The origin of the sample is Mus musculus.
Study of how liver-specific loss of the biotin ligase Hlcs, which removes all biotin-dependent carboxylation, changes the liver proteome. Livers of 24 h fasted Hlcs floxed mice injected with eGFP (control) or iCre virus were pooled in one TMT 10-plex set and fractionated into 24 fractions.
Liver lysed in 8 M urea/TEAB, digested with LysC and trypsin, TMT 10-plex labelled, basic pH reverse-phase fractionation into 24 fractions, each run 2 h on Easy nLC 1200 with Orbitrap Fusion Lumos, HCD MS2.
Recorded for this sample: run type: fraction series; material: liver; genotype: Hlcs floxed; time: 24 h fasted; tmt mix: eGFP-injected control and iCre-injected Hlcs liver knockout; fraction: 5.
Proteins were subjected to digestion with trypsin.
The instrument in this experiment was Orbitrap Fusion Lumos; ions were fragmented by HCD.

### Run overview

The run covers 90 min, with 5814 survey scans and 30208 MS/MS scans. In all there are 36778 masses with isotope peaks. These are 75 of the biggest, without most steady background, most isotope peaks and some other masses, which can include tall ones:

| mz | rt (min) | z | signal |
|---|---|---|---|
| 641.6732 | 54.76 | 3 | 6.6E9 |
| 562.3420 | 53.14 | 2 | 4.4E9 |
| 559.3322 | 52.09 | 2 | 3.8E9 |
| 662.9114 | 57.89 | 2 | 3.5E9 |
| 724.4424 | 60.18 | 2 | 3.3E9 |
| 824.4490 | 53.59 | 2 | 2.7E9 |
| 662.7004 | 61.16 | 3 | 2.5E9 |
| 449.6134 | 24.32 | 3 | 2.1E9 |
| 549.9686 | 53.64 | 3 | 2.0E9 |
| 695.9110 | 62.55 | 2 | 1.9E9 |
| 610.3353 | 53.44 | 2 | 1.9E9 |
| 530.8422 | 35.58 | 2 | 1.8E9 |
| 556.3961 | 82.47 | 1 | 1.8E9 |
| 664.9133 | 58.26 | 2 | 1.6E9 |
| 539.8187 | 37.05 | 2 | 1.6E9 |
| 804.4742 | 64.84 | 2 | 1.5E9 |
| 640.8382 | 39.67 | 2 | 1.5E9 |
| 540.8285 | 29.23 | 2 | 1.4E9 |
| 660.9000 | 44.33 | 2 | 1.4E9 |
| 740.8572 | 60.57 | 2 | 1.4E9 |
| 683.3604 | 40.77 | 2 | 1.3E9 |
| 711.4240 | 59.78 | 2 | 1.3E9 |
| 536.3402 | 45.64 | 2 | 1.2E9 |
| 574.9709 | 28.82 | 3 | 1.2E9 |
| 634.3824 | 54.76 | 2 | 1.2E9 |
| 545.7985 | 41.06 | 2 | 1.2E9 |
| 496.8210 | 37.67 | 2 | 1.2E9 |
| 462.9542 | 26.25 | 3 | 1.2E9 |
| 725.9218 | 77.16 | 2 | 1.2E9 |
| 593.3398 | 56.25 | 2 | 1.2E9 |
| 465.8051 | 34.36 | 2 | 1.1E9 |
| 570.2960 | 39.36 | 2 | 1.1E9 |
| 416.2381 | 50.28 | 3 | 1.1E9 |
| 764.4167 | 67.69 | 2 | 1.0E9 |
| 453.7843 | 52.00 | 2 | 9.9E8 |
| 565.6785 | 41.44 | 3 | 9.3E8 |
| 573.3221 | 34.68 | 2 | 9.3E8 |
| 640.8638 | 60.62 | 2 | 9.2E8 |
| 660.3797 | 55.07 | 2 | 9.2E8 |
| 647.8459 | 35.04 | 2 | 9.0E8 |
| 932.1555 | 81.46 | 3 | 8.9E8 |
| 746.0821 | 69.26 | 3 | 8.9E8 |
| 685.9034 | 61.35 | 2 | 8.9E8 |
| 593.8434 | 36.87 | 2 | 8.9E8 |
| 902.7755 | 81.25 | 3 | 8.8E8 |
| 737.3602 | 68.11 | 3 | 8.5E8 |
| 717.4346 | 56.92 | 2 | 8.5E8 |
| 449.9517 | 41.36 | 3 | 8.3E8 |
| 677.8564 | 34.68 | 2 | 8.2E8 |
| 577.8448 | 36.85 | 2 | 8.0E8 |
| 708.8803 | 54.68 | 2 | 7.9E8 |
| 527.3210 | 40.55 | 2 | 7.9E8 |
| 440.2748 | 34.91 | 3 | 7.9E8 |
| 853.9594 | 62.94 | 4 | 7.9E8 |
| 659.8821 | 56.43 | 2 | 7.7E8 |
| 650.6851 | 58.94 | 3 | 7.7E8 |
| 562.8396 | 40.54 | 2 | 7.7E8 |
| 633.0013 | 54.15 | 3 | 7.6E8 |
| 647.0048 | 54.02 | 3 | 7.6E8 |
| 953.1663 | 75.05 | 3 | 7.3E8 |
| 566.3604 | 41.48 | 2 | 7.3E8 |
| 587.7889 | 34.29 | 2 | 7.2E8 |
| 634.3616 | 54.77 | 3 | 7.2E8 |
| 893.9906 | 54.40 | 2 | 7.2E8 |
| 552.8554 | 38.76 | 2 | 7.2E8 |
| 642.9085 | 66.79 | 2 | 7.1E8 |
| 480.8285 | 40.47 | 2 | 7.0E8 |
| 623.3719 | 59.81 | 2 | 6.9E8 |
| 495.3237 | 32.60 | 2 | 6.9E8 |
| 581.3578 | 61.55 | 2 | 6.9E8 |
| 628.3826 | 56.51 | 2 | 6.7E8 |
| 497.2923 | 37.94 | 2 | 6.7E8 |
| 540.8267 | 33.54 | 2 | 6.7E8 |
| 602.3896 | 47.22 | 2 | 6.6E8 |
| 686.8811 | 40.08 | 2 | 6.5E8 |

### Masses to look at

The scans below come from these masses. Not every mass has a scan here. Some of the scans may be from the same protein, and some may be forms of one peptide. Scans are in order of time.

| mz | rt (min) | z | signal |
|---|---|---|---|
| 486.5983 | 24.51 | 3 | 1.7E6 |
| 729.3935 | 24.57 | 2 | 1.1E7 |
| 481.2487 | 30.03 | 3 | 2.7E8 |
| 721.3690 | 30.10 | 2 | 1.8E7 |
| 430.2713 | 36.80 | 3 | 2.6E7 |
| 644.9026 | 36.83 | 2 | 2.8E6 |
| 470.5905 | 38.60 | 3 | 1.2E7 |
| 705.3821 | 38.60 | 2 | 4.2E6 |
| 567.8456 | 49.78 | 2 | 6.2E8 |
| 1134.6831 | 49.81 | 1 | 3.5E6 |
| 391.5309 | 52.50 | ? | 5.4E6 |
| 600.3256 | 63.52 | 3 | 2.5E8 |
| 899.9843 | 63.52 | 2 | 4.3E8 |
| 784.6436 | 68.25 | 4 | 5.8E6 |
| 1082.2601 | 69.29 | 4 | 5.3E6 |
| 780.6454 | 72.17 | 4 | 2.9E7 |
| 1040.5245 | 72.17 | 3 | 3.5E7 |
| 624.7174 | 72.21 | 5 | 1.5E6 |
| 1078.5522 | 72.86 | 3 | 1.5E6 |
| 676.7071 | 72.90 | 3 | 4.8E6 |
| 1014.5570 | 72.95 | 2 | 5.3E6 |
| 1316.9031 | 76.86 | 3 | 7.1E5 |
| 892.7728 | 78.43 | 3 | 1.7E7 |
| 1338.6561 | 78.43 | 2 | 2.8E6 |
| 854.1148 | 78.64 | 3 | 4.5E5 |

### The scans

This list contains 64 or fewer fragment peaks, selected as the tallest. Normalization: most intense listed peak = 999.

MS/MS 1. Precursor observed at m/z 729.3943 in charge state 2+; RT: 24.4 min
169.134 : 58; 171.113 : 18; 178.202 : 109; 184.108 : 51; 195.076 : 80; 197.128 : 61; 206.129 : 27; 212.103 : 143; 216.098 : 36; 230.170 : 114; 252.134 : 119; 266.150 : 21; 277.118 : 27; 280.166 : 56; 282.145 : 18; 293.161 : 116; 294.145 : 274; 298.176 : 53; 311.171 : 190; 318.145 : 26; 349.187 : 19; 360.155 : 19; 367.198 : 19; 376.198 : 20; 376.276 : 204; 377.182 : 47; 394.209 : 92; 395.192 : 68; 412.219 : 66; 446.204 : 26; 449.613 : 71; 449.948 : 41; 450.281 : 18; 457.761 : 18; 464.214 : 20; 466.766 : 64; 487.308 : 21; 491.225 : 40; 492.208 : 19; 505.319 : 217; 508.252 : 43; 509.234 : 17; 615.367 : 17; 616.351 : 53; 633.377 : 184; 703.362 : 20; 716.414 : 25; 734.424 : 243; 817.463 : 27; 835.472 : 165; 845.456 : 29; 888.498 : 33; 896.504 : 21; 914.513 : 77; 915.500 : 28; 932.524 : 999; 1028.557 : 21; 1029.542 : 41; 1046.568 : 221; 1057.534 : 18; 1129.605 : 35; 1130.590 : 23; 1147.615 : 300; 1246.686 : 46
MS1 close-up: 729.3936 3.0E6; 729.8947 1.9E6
Ions assigned: y1 +K(tmt) (376.28); y2 +E (505.32); y3 +Q (633.38); y4 +T (734.42); y5 +T (835.47); y6 +P (932.52); y6²⁺ (466.77); y7 +N (1046.57); y8 +T (1147.62); y9 +V (1246.69); b2 +NP (212.10); b3 +V (311.17); b4 +T (412.22); y2-H2O (487.31); y3-H2O (615.37); y3-NH3 (616.35); y4-H2O (716.41); y5-H2O (817.46); y6-H2O (914.51); y6-NH3 (915.50); y6-H2O²⁺ (457.76); y7-H2O (1028.56); y7-NH3 (1029.54); y8-H2O (1129.61); y8-NH3 (1130.59); b2-NH3 (195.08); b3-H2O (293.16); b3-NH3 (294.15); b4-H2O (394.21); b4-NH3 (395.19); b5-H2O (508.25); b5-NH3 (509.23); a2 (184.11); internal-PV-CO (169.13); internal-PV (197.13); internal-TN (216.10); internal-PVT-H2O (280.17); internal-PVT (298.18); intact tag (230.17)
Best hit: NPVTNPTTQEK(tmt), probability 99%

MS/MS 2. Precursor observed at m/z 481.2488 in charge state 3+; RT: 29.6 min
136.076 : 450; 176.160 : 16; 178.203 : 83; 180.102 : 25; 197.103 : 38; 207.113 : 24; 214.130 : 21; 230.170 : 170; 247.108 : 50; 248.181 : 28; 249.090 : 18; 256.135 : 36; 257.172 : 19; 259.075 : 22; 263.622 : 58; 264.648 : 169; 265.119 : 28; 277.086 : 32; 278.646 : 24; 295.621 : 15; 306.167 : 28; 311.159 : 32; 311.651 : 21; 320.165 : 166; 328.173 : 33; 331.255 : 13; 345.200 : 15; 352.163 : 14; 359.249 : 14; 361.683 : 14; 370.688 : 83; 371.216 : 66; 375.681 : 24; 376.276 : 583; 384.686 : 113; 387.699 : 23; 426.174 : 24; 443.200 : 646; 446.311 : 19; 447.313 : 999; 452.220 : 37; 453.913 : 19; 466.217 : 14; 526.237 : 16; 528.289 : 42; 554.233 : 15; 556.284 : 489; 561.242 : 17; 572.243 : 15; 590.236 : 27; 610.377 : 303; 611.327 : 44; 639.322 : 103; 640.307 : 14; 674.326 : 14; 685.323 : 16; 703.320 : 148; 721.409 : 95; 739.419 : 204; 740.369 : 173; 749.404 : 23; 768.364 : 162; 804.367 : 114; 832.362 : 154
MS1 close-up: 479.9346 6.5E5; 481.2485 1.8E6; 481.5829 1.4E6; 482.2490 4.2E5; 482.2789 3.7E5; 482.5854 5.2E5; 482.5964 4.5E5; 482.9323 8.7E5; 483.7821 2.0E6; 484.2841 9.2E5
Ions assigned: y1 +K(tmt) (376.28); y2 +A (447.31); y3 +Y (610.38); y4 +E (739.42); b2 +GR (214.13); b3 +N (328.17); b4 +D (443.20); b5 +L (556.28); b5²⁺ (278.65); b6 +M(ox) (703.32); b6²⁺ (352.16); b7 +E (832.36); y1-NH3 (359.25); y4-H2O (721.41); b2-NH3 (197.10); b4-NH3 (426.17); b6-CH4SO (639.32); b7-CH4SO (768.36); a5 (528.29); a7 (804.37); internal-M(ox)E-CO (249.09); internal-M(ox)E-H2O (259.08); internal-M(ox)E (277.09); imm(Y) (136.08); intact tag (230.17)
Best hit: GRNDLM(ox)EYAK(tmt), probability 99%

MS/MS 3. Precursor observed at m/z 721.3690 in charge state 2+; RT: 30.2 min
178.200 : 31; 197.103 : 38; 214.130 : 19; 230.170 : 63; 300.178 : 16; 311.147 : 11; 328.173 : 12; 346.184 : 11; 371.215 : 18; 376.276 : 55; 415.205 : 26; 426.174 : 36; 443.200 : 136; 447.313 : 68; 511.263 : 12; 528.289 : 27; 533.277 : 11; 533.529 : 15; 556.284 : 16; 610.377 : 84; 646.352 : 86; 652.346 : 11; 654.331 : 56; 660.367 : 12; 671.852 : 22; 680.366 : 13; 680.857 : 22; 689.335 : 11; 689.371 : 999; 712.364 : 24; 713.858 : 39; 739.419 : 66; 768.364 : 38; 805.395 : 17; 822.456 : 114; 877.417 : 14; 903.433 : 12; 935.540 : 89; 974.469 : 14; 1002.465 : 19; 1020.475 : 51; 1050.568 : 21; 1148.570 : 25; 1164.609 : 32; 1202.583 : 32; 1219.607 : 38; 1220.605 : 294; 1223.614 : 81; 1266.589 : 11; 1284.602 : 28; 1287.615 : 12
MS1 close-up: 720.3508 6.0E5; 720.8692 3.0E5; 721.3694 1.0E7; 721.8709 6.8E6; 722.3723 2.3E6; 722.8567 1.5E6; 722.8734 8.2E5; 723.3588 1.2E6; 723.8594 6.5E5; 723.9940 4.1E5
The same neutral mass as scan 2, at another charge. Recurring here: that scan's b2, b3, b4, b5, y1, y2, y3 and y4.
Ions assigned: y1 +K(tmt) (376.28); y2 +A (447.31); y3 +Y (610.38); y4 +E (739.42); b2 +GR (214.13); b3 +N (328.17); b4 +D (443.20); b5 +L (556.28); y5-CH4SO (822.46); y6-CH4SO (935.54); y7-CH4SO (1050.57); y8-CH4SO (1164.61); b2-NH3 (197.10); b3-NH3 (311.15); b4-NH3 (426.17); b7-CH4SO (768.36); b9-CH4SO (1002.47); a3 (300.18); a4 (415.21); a5 (528.29); precursor-CH4SO²⁺ (689.37); precursor-H2O²⁺ (712.36); intact tag (230.17)
Best hit: GRNDLM(ox)EYAK(tmt), probability 99%

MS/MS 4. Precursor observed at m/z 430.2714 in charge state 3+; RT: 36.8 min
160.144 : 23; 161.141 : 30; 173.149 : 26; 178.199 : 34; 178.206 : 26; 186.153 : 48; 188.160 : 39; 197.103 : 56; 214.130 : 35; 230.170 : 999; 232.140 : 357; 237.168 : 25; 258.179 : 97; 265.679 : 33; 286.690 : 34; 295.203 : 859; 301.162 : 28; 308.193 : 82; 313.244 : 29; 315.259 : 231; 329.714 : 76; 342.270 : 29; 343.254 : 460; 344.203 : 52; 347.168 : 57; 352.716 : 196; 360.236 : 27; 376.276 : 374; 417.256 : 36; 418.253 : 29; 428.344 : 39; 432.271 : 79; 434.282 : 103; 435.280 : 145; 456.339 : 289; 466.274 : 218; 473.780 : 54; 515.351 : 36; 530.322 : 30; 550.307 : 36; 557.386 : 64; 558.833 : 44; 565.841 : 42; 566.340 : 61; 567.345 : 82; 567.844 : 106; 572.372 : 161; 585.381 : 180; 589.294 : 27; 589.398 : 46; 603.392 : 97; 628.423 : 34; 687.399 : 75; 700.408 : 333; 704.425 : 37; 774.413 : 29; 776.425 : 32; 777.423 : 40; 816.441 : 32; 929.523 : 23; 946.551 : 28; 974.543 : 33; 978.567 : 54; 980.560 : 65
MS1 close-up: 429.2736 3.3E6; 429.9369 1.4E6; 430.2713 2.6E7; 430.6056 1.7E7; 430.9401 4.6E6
Ions assigned: y1 +K(tmt) (376.28); y3 +GR (589.40); y3²⁺ (295.20); y4 +N(deam) (704.43); y4²⁺ (352.72); y6 +LE (946.55); y6²⁺ (473.78); b1 +(tmt)-I (343.25); b2 +L (456.34); b3 +E (585.38); b4 +N(deam) (700.41); y2-NH3 (515.35); y2-NH3²⁺ (258.18); y3-NH3 (572.37); y3-NH3²⁺ (286.69); y4-NH3 (687.40); y4-NH3²⁺ (344.20); y5-NH3 (816.44); y6-NH3 (929.52); a1 (315.26); a2 (428.34); a3 (557.39); internal-GR (214.13); intact tag (230.17)
Best hit: (tmt)-ILEN(deam)GRK(tmt), probability 98%

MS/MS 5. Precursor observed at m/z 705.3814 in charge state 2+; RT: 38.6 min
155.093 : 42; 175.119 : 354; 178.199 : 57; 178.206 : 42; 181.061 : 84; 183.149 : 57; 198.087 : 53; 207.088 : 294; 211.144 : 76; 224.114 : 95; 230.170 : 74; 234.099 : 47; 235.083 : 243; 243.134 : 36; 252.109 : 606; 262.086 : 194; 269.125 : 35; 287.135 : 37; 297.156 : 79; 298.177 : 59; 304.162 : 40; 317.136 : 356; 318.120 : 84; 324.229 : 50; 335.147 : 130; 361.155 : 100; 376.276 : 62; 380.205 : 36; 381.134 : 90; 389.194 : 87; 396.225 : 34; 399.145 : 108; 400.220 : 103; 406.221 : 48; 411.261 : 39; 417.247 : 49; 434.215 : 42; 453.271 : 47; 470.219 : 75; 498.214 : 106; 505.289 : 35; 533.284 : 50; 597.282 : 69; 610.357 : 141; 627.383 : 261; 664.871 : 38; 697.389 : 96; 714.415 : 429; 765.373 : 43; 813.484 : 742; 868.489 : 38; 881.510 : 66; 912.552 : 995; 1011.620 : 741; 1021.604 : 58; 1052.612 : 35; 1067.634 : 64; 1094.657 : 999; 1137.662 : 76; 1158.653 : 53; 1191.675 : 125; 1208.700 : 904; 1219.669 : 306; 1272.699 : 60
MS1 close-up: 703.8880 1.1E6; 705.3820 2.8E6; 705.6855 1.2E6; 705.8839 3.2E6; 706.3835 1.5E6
Ions assigned: y1 +R (175.12); y2 +E (304.16); y3 +L (417.25); y5 +PI (627.38); y6 +S (714.42); y7 +V (813.48); y8 +V (912.55); y9 +V (1011.62); y10 +M(ox) (1158.65); y11 +N (1272.70); b2 +HN (252.11); b3 +M(ox) (399.15); b4 +V (498.21); b5 +V (597.28); y2-NH3 (287.14); y3-NH3 (400.22); y5-NH3 (610.36); y6-NH3 (697.39); y10-CH4SO (1094.66); y11-CH4SO (1208.70); b2-H2O (234.10); b2-NH3 (235.08); b3-CH4SO (335.15); b3-H2O (381.13); b4-CH4SO (434.22); b5-CH4SO (533.28); b7-H2O (765.37); a2 (224.11); a4 (470.22); internal-PI-CO (183.15); internal-PI (211.14); internal-LE (243.13); internal-NM(ox) (262.09); internal-SPI (298.18); internal-PIL (324.23); internal-NM(ox)V (361.16); internal-SPIL (411.26); internal-PILE (453.27)
Best hit: HNM(ox)VVVSPILER, probability 99%

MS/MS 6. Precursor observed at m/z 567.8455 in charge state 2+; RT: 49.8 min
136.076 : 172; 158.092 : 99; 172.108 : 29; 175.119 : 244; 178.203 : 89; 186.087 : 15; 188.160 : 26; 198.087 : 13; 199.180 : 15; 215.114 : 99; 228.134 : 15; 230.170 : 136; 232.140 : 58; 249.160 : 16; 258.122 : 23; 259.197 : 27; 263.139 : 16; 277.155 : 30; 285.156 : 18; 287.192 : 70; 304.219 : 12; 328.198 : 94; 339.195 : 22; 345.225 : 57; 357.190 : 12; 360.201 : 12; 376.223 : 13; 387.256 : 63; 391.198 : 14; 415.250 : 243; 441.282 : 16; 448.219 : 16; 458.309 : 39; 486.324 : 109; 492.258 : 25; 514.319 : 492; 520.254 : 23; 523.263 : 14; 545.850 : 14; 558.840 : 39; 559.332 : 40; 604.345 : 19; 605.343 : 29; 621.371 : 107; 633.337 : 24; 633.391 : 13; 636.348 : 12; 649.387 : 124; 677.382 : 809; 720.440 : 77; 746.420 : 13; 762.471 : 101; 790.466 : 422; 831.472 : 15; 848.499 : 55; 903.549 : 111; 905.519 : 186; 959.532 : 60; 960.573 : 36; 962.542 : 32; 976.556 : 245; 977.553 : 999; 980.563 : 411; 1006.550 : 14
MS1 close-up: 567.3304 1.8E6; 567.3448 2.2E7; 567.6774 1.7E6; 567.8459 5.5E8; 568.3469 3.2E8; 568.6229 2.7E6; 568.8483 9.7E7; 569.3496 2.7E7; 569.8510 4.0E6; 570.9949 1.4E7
Ions assigned: y1 +R (175.12); y2 +G (232.14); y3 +L (345.23); y4 +I (458.31); y5 +Y (621.37); y6 +V (720.44); y7 +Q (848.50); b1 +(tmt)-G (287.19); b2 +Q (415.25); b3 +V (514.32); b4 +Y (677.38); b5 +I (790.47); b6 +L (903.55); b7 +G (960.57); y1-NH3 (158.09); y2-NH3 (215.11); y3-NH3 (328.20); y4-NH3 (441.28); y5-NH3 (604.35); y7-NH3 (831.47); a1 (259.20); a2 (387.26); a3 (486.32); a4 (649.39); a5 (762.47); precursor-H2O²⁺ (558.84); precursor-NH3²⁺ (559.33); internal-QV (228.13); internal-YI-CO (249.16); internal-VY (263.14); internal-YI (277.16); internal-VYI (376.22); internal-QVY (391.20); imm(Y) (136.08); intact tag (230.17)
Best hit: (tmt)-GQVYILGR, probability 99%

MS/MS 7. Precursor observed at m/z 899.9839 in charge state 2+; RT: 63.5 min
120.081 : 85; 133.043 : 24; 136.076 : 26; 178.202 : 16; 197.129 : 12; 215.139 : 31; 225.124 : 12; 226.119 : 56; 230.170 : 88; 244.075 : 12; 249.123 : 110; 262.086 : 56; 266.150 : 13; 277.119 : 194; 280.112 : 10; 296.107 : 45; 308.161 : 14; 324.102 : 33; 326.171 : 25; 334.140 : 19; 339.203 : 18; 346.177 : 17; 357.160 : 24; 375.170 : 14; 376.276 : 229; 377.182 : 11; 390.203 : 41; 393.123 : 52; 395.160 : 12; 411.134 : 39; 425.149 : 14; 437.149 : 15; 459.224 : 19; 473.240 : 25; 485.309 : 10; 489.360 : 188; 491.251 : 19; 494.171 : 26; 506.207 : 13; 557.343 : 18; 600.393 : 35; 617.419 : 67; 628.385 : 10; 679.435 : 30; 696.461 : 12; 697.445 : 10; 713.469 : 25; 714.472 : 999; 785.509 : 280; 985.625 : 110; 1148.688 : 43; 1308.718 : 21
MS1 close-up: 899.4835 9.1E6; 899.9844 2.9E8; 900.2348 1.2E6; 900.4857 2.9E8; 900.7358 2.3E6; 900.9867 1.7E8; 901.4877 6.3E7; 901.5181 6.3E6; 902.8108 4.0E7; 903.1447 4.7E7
Ions assigned: y1 +K(tmt) (376.28); y2 +I (489.36); y3 +Q (617.42); y4 +P (714.47); y5 +A (785.51); y7 +SL (985.63); y8 +Y (1148.69); y9 +C(cam) (1308.72); b2 +FE (277.12); b3 +L (390.20); b4 +T (491.25); y3-NH3 (600.39); y4-H2O (696.46); y4-NH3 (697.45); b4-H2O (473.24); a2 (249.12); internal-LT-H2O (197.13); internal-LT (215.14); internal-PQ (226.12); internal-TC(cam)-H2O (244.08); internal-TC(cam) (262.09); internal-C(cam)Y-CO (296.11); internal-C(cam)Y (324.10); internal-PQI (339.20); internal-LTC(cam)-H2O (357.16); internal-LTC(cam) (375.17); internal-C(cam)YS-H2O (393.12); internal-C(cam)YS (411.13); internal-TC(cam)Y (425.15); imm(F) (120.08); imm(C(cam)) (133.04); imm(Y) (136.08); intact tag (230.17)
Best hit: FELTC(cam)YSLAPQIK(tmt), probability 99%

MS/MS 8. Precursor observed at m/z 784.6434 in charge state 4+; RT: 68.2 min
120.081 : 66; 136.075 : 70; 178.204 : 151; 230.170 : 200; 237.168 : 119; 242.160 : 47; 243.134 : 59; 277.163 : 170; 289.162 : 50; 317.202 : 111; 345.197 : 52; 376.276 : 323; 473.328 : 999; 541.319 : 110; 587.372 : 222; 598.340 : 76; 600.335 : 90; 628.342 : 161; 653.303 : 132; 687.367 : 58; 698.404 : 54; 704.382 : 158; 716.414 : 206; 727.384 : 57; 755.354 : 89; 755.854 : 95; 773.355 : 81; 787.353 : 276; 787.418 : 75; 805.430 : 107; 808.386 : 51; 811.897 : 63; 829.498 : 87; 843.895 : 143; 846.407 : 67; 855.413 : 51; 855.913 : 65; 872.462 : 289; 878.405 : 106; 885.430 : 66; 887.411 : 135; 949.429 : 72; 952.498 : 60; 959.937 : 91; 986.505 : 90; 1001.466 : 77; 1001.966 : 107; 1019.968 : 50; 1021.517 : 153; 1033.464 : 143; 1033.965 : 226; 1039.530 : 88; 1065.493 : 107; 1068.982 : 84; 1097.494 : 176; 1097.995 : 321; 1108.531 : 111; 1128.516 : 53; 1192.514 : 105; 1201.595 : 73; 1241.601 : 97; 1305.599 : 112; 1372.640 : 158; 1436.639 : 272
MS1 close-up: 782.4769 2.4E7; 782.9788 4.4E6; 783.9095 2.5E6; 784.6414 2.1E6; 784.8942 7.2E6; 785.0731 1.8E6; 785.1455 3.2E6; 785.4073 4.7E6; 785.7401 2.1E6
Ions assigned: y1 +K(tmt) (376.28); y2 +P (473.33); y2²⁺ (237.17); y3 +N (587.37); y4 +E (716.41); y5 +L (829.50); b1 +(tmt)-S (317.20); b3 +PW (600.34); b4 +S (687.37); b6 +M(ox)D (949.43); b8 +EN (1192.51); b9 +L (1305.60); b10 +M (1436.64); b11²⁺ +H (787.35); b12²⁺ +I (843.90); b13²⁺ +S (887.41); b15²⁺ +YE (1033.46); b16²⁺ +A (1068.98); b17²⁺ +G (1097.49); y4-H2O (698.40); b6-CH4SO (885.43); b8-CH4SO (1128.52); b9-CH4SO (1241.60); b10-CH4SO (1372.64); b13-H2O²⁺ (878.41); b14-H2O²⁺ (959.94); internal-LE (243.13); imm(Y) (136.08); intact tag (230.17); b15²⁺ M+1 (1033.97); b17²⁺ M+1 (1098.00)
Best hit: (tmt)-SPWSM(ox)DENLMHISYEAGILENPK(tmt), probability 99%
Probably co-isolated: (tmt)-DPVYTFSISQNPFPIENR [z=3] - y2 (289.16); b3 (541.32); y5 (628.34); b4 (704.38); b5 (805.43); y7 (872.46); b6 (952.50); y8 (986.51); b7 (1039.53); y10 (1201.60)

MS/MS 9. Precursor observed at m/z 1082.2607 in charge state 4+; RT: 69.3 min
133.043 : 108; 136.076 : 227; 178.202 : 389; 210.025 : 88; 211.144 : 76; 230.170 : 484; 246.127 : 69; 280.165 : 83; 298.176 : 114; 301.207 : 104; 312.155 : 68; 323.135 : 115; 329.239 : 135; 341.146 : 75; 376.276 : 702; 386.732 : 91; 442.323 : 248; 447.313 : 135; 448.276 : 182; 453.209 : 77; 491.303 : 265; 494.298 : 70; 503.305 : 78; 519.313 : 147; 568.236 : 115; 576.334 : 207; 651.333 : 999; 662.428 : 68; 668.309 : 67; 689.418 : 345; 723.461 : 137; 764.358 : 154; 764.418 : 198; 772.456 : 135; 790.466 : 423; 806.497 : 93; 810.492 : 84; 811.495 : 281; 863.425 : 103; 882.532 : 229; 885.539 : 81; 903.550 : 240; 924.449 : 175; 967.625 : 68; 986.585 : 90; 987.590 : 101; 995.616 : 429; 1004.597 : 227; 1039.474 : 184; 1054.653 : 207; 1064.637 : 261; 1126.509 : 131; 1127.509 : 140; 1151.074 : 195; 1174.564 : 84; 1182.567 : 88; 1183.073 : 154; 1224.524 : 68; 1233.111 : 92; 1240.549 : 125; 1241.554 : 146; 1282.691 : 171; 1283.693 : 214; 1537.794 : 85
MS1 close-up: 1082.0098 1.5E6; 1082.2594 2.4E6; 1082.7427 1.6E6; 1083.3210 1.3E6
Ions assigned: y1 +K(tmt) (376.28); y2 +D (491.30); y3 +C(cam) (651.33); y4 +I (764.42); y5 +C(cam) (924.45); y6 +D (1039.47); y7 +S (1126.51); y8 +N (1240.55); b1 +(tmt)-A (301.21); b2 +F (448.28); b3 +A (519.31); b4 +G (576.33); b5 +L (689.42); b6 +T (790.47); b7 +L (903.55); b8 +T (1004.60); b10 +YD (1282.69); b20²⁺ (1182.57); b6-H2O (772.46); b7-H2O (885.54); b8-H2O (986.59); internal-PL (211.14); internal-PLS-H2O (280.17); internal-PLS (298.18); internal-PVD (312.16); internal-DSHI (453.21); imm(C(cam)) (133.04); imm(Y) (136.08); intact tag (230.17); b8-H2O M+1 (987.59); y7 M+1 (1127.51); b20²⁺ M+1 (1183.07); y8 M+1 (1241.55); b10 M+1 (1283.69)
Best hit: (tmt)-AFAGLTLTYDGM(ox)NPVDSHIDVPLSYC(cam)NSDC(cam)IC(cam)DK(tmt) via the M+3 peak, probability 90%

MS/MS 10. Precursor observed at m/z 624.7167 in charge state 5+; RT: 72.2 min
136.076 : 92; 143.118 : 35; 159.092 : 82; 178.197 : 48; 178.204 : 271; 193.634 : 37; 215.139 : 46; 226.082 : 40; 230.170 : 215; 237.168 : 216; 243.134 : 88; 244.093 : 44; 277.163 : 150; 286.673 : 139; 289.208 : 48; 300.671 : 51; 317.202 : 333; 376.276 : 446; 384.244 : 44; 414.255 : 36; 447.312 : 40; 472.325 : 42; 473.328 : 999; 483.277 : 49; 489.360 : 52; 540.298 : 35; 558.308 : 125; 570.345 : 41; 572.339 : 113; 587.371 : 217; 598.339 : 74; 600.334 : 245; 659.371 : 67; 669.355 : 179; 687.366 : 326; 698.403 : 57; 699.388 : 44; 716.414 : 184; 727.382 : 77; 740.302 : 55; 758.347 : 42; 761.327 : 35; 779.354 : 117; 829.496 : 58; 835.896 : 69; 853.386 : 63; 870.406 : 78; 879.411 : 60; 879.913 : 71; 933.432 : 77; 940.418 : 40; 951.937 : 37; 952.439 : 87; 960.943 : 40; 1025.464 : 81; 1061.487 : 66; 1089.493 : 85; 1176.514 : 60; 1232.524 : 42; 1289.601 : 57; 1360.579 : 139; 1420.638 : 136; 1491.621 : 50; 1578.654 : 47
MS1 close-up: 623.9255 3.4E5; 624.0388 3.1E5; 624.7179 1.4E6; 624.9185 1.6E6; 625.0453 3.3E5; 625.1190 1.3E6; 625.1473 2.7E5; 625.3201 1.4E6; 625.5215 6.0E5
Relative to scan 8, this peptide measures about 16.00 Da lighter. Recurring here: that scan's b3, b4, y1, y2, y2²⁺, y3, y4 and y5. Shifted by that mass, divided by the ion's charge: that scan's b6 to 933.43, b8 to 1176.51, b9 to 1289.60, b10 to 1420.64, b11²⁺ to 779.35.
Ions assigned: y1 +K(tmt) (376.28); y2 +P (473.33); y2²⁺ (237.17); y3 +N (587.37); y4 +E (716.41); y5 +L (829.50); b1 +(tmt)-S (317.20); b2 +P (414.26); b3 +W (600.33); b4 +S (687.37); b6 +MD (933.43); b8 +EN (1176.51); b9 +L (1289.60); b10 +M (1420.64); b11²⁺ +H (779.35); b12²⁺ +I (835.90); b13²⁺ +S (879.41); b14²⁺ +Y (960.94); b15²⁺ +E (1025.46); b17²⁺ +AG (1089.49); y3-NH3 (570.35); y4-H2O (698.40); y4-NH3 (699.39); b4-H2O (669.36); b13-H2O²⁺ (870.41); b14-H2O²⁺ (951.94); b14-NH3²⁺ (952.44); a1 (289.21); a3 (572.34); a4 (659.37); internal-LE-CO (215.14); internal-EN-H2O (226.08); internal-LE (243.13); internal-EN (244.09); imm(Y) (136.08); imm(W) (159.09); intact tag (230.17); b13²⁺ M+1 (879.91)
Best hit: (tmt)-SPWSMDENLMHISYEAGILENPK(tmt), probability 99%

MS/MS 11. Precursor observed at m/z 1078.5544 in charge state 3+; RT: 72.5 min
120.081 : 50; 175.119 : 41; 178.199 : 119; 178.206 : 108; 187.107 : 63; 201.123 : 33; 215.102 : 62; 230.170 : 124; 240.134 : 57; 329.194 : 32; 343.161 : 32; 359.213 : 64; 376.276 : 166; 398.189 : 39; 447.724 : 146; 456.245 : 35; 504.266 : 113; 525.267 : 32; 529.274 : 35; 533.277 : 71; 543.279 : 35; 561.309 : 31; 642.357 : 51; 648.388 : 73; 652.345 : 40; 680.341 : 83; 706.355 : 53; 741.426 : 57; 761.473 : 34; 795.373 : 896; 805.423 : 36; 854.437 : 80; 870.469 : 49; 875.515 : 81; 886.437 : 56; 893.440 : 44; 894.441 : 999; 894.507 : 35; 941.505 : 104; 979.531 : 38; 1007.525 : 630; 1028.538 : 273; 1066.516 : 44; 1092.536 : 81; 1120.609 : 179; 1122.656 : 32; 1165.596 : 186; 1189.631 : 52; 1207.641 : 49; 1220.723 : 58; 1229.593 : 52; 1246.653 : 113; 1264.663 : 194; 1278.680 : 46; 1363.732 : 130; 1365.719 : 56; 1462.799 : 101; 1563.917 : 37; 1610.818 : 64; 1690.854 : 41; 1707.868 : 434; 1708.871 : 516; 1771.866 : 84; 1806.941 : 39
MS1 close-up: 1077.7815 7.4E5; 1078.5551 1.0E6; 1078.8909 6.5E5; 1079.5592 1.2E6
Ions assigned: y1 +R (175.12); y6 (706.36); y7 +V (805.42); y10 +SAE (1092.54); y11 +H (1229.59); y17 (1771.87); y17²⁺ (886.44); b1 +(tmt)-E (359.21); b3 +SS (533.28); b4 +F (680.34); b5 +D (795.37); b6 +V (894.44); b7 +I (1007.53); b8 +L (1120.61); b9 +S (1207.64); b10 +G (1264.66); b11 +V (1363.73); b12 +V (1462.80); y3-CH4SO (329.19); y5-CH4SO (529.27); y6-CH4SO (642.36); y7-CH4SO (741.43); y8-CH4SO (870.47); y9-CH4SO (941.51); y10-CH4SO (1028.54); y11-CH4SO (1165.60); y12-CH4SO (1278.68); y13-CH4SO (1365.72); y16-CH4SO (1610.82); y17-CH4SO (1707.87); y17-CH4SO²⁺ (854.44); y18-CH4SO (1806.94); b9-H2O (1189.63); b10-H2O (1246.65); a7 (979.53); internal-DV-CO (187.11); internal-LS (201.12); internal-DV (215.10); internal-PGST (343.16); internal-PGSTSL (543.28); imm(F) (120.08); intact tag (230.17); y17-CH4SO M+1 (1708.87)
Best hit: (tmt)-ESSFDVILSGVVPGSTSLHSAEVLAEM(ox)AR, probability 99%

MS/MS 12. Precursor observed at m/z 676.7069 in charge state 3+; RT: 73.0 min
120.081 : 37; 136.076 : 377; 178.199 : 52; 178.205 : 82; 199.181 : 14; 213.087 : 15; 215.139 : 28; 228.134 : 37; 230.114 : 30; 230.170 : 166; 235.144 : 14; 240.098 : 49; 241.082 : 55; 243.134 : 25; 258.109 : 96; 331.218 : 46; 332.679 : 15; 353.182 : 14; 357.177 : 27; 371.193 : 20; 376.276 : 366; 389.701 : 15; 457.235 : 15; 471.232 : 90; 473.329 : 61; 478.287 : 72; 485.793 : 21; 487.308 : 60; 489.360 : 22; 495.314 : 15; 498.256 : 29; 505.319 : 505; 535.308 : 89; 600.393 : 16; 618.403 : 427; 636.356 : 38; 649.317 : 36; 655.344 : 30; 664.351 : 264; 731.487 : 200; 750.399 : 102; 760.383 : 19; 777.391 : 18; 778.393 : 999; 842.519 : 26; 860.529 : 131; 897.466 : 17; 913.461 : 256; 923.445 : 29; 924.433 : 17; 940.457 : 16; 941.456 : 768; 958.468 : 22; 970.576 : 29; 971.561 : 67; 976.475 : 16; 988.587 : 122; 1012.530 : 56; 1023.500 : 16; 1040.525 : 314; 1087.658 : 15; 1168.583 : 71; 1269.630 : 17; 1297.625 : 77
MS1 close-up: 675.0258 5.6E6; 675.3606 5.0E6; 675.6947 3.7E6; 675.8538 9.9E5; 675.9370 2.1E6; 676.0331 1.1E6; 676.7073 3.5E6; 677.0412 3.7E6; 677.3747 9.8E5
Ions assigned: y1 +K(tmt) (376.28); y2 +E (505.32); y3 +L (618.40); y4 +L (731.49); y5 +E (860.53); y6 +Q (988.59); y7 +V (1087.66); b1 +(tmt)-T (331.22); b2 +F (478.29); b3 +G (535.31); b4 +E (664.35); b5 +N (778.39); b6 +Y (941.46); b7 +V (1040.53); b8 +Q (1168.58); b9 +E (1297.63); y2-H2O (487.31); y3-H2O (600.39); y5-H2O (842.52); y6-H2O (970.58); y6-NH3 (971.56); y6-H2O²⁺ (485.79); b5-H2O (760.38); b6-H2O (923.45); b6-NH3 (924.43); b7-NH3 (1023.50); a4 (636.36); a5 (750.40); a6 (913.46); a7 (1012.53); a9 (1269.63); internal-EL-CO (215.14); internal-VQ (228.13); internal-QE-CO (230.11); internal-QE-H2O (240.10); internal-EL (243.13); internal-QE (258.11); internal-QEL-H2O (353.18); internal-VQE (357.18); internal-QEL (371.19); imm(F) (120.08); imm(Y) (136.08); intact tag (230.17)
Best hit: (tmt)-TFGENYVQELLEK(tmt), probability 99%

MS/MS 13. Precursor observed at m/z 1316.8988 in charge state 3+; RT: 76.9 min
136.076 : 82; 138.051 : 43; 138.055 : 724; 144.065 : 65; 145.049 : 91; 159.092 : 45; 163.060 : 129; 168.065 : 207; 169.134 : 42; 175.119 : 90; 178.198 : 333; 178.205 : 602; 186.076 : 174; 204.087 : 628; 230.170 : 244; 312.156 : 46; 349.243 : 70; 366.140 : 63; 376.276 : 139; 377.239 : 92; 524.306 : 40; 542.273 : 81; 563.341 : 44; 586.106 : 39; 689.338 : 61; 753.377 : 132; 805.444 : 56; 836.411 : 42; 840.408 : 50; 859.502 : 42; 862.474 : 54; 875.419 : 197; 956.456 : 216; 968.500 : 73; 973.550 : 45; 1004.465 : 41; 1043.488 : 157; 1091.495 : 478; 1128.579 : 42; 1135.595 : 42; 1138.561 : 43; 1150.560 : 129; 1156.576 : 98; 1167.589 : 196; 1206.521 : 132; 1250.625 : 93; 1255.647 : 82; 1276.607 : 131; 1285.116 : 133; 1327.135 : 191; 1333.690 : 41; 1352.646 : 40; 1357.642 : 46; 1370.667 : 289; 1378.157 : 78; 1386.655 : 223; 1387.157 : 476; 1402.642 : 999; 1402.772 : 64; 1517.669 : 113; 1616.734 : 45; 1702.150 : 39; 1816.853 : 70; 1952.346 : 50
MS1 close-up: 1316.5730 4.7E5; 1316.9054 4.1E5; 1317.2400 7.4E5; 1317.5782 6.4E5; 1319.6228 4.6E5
Ions assigned: y1 +R (175.12); y4 +GFY (542.27); y5 +F (689.34); y6 +W (875.42); y7 +E (1004.47); y8 +S (1091.50); y9 +D (1206.52); y11 +PV (1402.64); y12 +D (1517.67); y13 +V (1616.73); y15 +SI (1816.85); b1 +(tmt)-F (377.24); b2 +F (524.31); b4 +ND (753.38); b5 +S (840.41); b8 +IVD (1167.59); b8-NH3 (1150.56); a1 (349.24); HexNAc fragment (138.06); HexNAc fragment (144.07); HexNAc-2H2O (168.07); HexNAc-H2O (186.08); HexNAc (204.09); HexHexNAc (366.14); Y0²⁺ (1285.12); Y1²⁺ (1386.66); internal-VDP (312.16); imm(Y) (136.08); imm(W) (159.09); intact tag (230.17); Y1²⁺ M+1 (1387.16)
Best hit: (tmt)-FFN(HexNAc2Hex6)DSIVDPVDSEWFGFYR via the M+1 peak, probability 90%

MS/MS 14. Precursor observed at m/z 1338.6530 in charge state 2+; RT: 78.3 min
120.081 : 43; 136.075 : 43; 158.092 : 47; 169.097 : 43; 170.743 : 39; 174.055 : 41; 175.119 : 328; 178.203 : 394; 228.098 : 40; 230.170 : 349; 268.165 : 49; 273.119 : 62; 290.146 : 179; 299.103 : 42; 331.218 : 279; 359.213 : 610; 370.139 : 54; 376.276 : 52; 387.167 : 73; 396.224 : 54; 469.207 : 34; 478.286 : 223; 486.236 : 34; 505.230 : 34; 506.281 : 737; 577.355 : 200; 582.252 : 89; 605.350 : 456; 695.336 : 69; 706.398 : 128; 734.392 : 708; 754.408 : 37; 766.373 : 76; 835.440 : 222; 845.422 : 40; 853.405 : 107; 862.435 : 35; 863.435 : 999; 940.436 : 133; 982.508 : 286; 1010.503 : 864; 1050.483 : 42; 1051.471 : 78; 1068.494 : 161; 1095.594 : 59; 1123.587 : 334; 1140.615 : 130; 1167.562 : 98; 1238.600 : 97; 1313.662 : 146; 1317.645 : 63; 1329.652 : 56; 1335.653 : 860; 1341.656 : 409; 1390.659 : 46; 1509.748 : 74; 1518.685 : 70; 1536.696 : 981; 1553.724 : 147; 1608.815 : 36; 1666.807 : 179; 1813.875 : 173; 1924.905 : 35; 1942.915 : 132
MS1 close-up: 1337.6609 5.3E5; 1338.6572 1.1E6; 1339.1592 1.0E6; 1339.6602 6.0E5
Ions assigned: y1 +R (175.12); y2 +D (290.15); y4 +YE (582.25); y5 +L (695.34); y6 +A (766.37); y7 +S (853.41); y8 +S (940.44); y9 +Q (1068.49); y10 +V (1167.56); y11 +A (1238.60); y12 +P (1335.65); y13 +W(diox) (1553.72); y14 +I (1666.81); y15 +F (1813.88); y16 +E (1942.92); b1 +(tmt)-E (359.21); b2 +F (506.28); b3 +V (605.35); b4 +E (734.39); b5 +E (863.44); b6 +F (1010.50); b7 +I (1123.59); b8 +W(diox) (1341.66); b10 +PA (1509.75); b11 +V (1608.82); y1-NH3 (158.09); y2-NH3 (273.12); y9-H2O (1050.48); y9-NH3 (1051.47); y12-H2O (1317.65); y13-NH3 (1536.70); y16-H2O (1924.91); b5-H2O (845.42); a1 (331.22); a2 (478.29); a3 (577.36); a4 (706.40); a5 (835.44); a6 (982.51); a7 (1095.59); a8 (1313.66); precursor-H2O²⁺ (1329.65); internal-PA (169.10); internal-PAV (268.17); internal-W(diox)PA (387.17); internal-PAVQ (396.22); internal-W(diox)PAV (486.24); internal-FVEE (505.23); imm(F) (120.08); imm(Y) (136.08); intact tag (230.17)
Best hit: (tmt)-EFVEEFIW(diox)PAVQSSALYEDR, probability 90%

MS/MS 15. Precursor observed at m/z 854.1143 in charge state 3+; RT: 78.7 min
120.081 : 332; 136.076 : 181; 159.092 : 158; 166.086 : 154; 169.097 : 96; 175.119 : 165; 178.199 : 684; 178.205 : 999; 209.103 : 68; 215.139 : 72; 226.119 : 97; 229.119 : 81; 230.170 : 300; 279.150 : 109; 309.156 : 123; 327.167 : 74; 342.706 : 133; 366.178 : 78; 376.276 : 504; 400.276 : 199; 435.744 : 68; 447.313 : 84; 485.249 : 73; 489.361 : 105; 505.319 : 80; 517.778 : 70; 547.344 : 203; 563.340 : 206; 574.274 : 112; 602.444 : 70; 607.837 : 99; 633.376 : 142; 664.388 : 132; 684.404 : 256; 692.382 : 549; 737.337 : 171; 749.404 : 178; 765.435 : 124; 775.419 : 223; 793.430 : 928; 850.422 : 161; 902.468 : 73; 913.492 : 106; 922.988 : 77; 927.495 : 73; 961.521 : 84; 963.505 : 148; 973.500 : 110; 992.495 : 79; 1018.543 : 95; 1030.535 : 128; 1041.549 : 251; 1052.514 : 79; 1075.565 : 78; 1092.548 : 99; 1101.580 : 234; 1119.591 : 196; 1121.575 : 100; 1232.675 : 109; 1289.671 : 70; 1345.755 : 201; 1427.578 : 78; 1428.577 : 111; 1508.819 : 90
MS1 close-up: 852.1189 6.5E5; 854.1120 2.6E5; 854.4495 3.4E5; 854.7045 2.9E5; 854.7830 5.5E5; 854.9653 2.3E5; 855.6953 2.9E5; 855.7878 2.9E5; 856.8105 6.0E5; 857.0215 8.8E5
Ions assigned: y1 +F (166.09); y9 (1052.51); b2 +(tmt)-GI (400.28); b3 +Y (563.34); b4 +E (692.38); b5 +T (793.43); b7 +PA (961.52); b8 +G (1018.54); b9 +T (1119.59); b10 +I (1232.68); b11 +L (1345.76); b12 +Y (1508.82); b15²⁺ +HAH (927.50); b17²⁺ +LD (1041.55); b5-H2O (775.42); b9-H2O (1101.58); a4 (664.39); a5 (765.44); internal-PAG (226.12); internal-TPAG (327.17); internal-HLD (366.18); internal-LYHA (485.25); imm(F) (120.08); imm(Y) (136.08); intact tag (230.17)
Best hit: (tmt)-GIYETPAGTILYHAHLDIEAF, probability 99%

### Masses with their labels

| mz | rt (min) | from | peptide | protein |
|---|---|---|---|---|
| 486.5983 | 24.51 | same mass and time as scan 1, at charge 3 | NPVTNPTTQEK(tmt) | Slco1b2 |
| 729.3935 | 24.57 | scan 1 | NPVTNPTTQEK(tmt) | Slco1b2 |
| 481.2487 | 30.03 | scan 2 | GRNDLM(ox)EYAK(tmt) | Ass1 |
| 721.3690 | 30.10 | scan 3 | GRNDLM(ox)EYAK(tmt) | Ass1 |
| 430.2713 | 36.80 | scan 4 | (tmt)-ILEN(deam)GRK(tmt) | Slco1b2 |
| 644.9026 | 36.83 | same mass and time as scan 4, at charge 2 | (tmt)-ILEN(deam)GRK(tmt) | Slco1b2 |
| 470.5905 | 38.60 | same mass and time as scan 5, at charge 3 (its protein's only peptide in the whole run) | HNM(ox)VVVSPILER | Upb1 (rests on one peptide) |
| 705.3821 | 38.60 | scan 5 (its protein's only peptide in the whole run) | HNM(ox)VVVSPILER | Upb1 (rests on one peptide) |
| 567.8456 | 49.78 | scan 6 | (tmt)-GQVYILGR | Ass1 |
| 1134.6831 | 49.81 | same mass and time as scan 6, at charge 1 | (tmt)-GQVYILGR | Ass1 |
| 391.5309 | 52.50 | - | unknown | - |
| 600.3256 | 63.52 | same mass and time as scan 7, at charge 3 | FELTC(cam)YSLAPQIK(tmt) | Ass1 |
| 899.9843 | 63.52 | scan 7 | FELTC(cam)YSLAPQIK(tmt) | Ass1 |
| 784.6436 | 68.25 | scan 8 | (tmt)-SPWSM(ox)DENLMHISYEAGILENPK(tmt) | Ass1 |
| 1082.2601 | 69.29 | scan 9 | (tmt)-AFAGLTLTYDGM(ox)NPVDSHIDVPLSYC(cam)NSDC(cam)IC(cam)DK(tmt) via the M+3 peak | Slco1b2 |
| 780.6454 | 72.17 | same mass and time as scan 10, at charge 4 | (tmt)-SPWSMDENLMHISYEAGILENPK(tmt) | Ass1 |
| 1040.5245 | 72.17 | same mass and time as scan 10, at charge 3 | (tmt)-SPWSMDENLMHISYEAGILENPK(tmt) | Ass1 |
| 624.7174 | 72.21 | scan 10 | (tmt)-SPWSMDENLMHISYEAGILENPK(tmt) | Ass1 |
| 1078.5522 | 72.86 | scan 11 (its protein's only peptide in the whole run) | (tmt)-ESSFDVILSGVVPGSTSLHSAEVLAEM(ox)AR | Ciapin1 (rests on one peptide) |
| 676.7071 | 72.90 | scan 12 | (tmt)-TFGENYVQELLEK(tmt) | Plpbp |
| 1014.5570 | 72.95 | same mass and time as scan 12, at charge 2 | (tmt)-TFGENYVQELLEK(tmt) | Plpbp |
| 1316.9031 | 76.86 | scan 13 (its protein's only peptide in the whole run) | (tmt)-FFN(HexNAc2Hex6)DSIVDPVDSEWFGFYR via the M+1 peak | Ppt1 (rests on one peptide) |
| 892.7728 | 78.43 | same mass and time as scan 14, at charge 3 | (tmt)-EFVEEFIW(diox)PAVQSSALYEDR | Ass1 |
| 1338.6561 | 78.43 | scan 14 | (tmt)-EFVEEFIW(diox)PAVQSSALYEDR | Ass1 |
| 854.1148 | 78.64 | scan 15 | (tmt)-GIYETPAGTILYHAHLDIEAF | Ass1 |

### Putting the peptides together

- Scans 1, 4 and 9: 3 peptides of Solute carrier organic anion transporter family member 1B2 (Slco1b2, Q9JJL3). These scans cover residues 301-311, 429-462 and 654-660 of its 689 residues.
- Scans 2, 3, 6, 7, 8, 10, 14 and 15: 6 peptides of Argininosuccinate synthase (Ass1, P16460). These scans cover residues 67-86, 128-140, 156-165, 177-199, 280-300 and 356-363 of its 412 residues.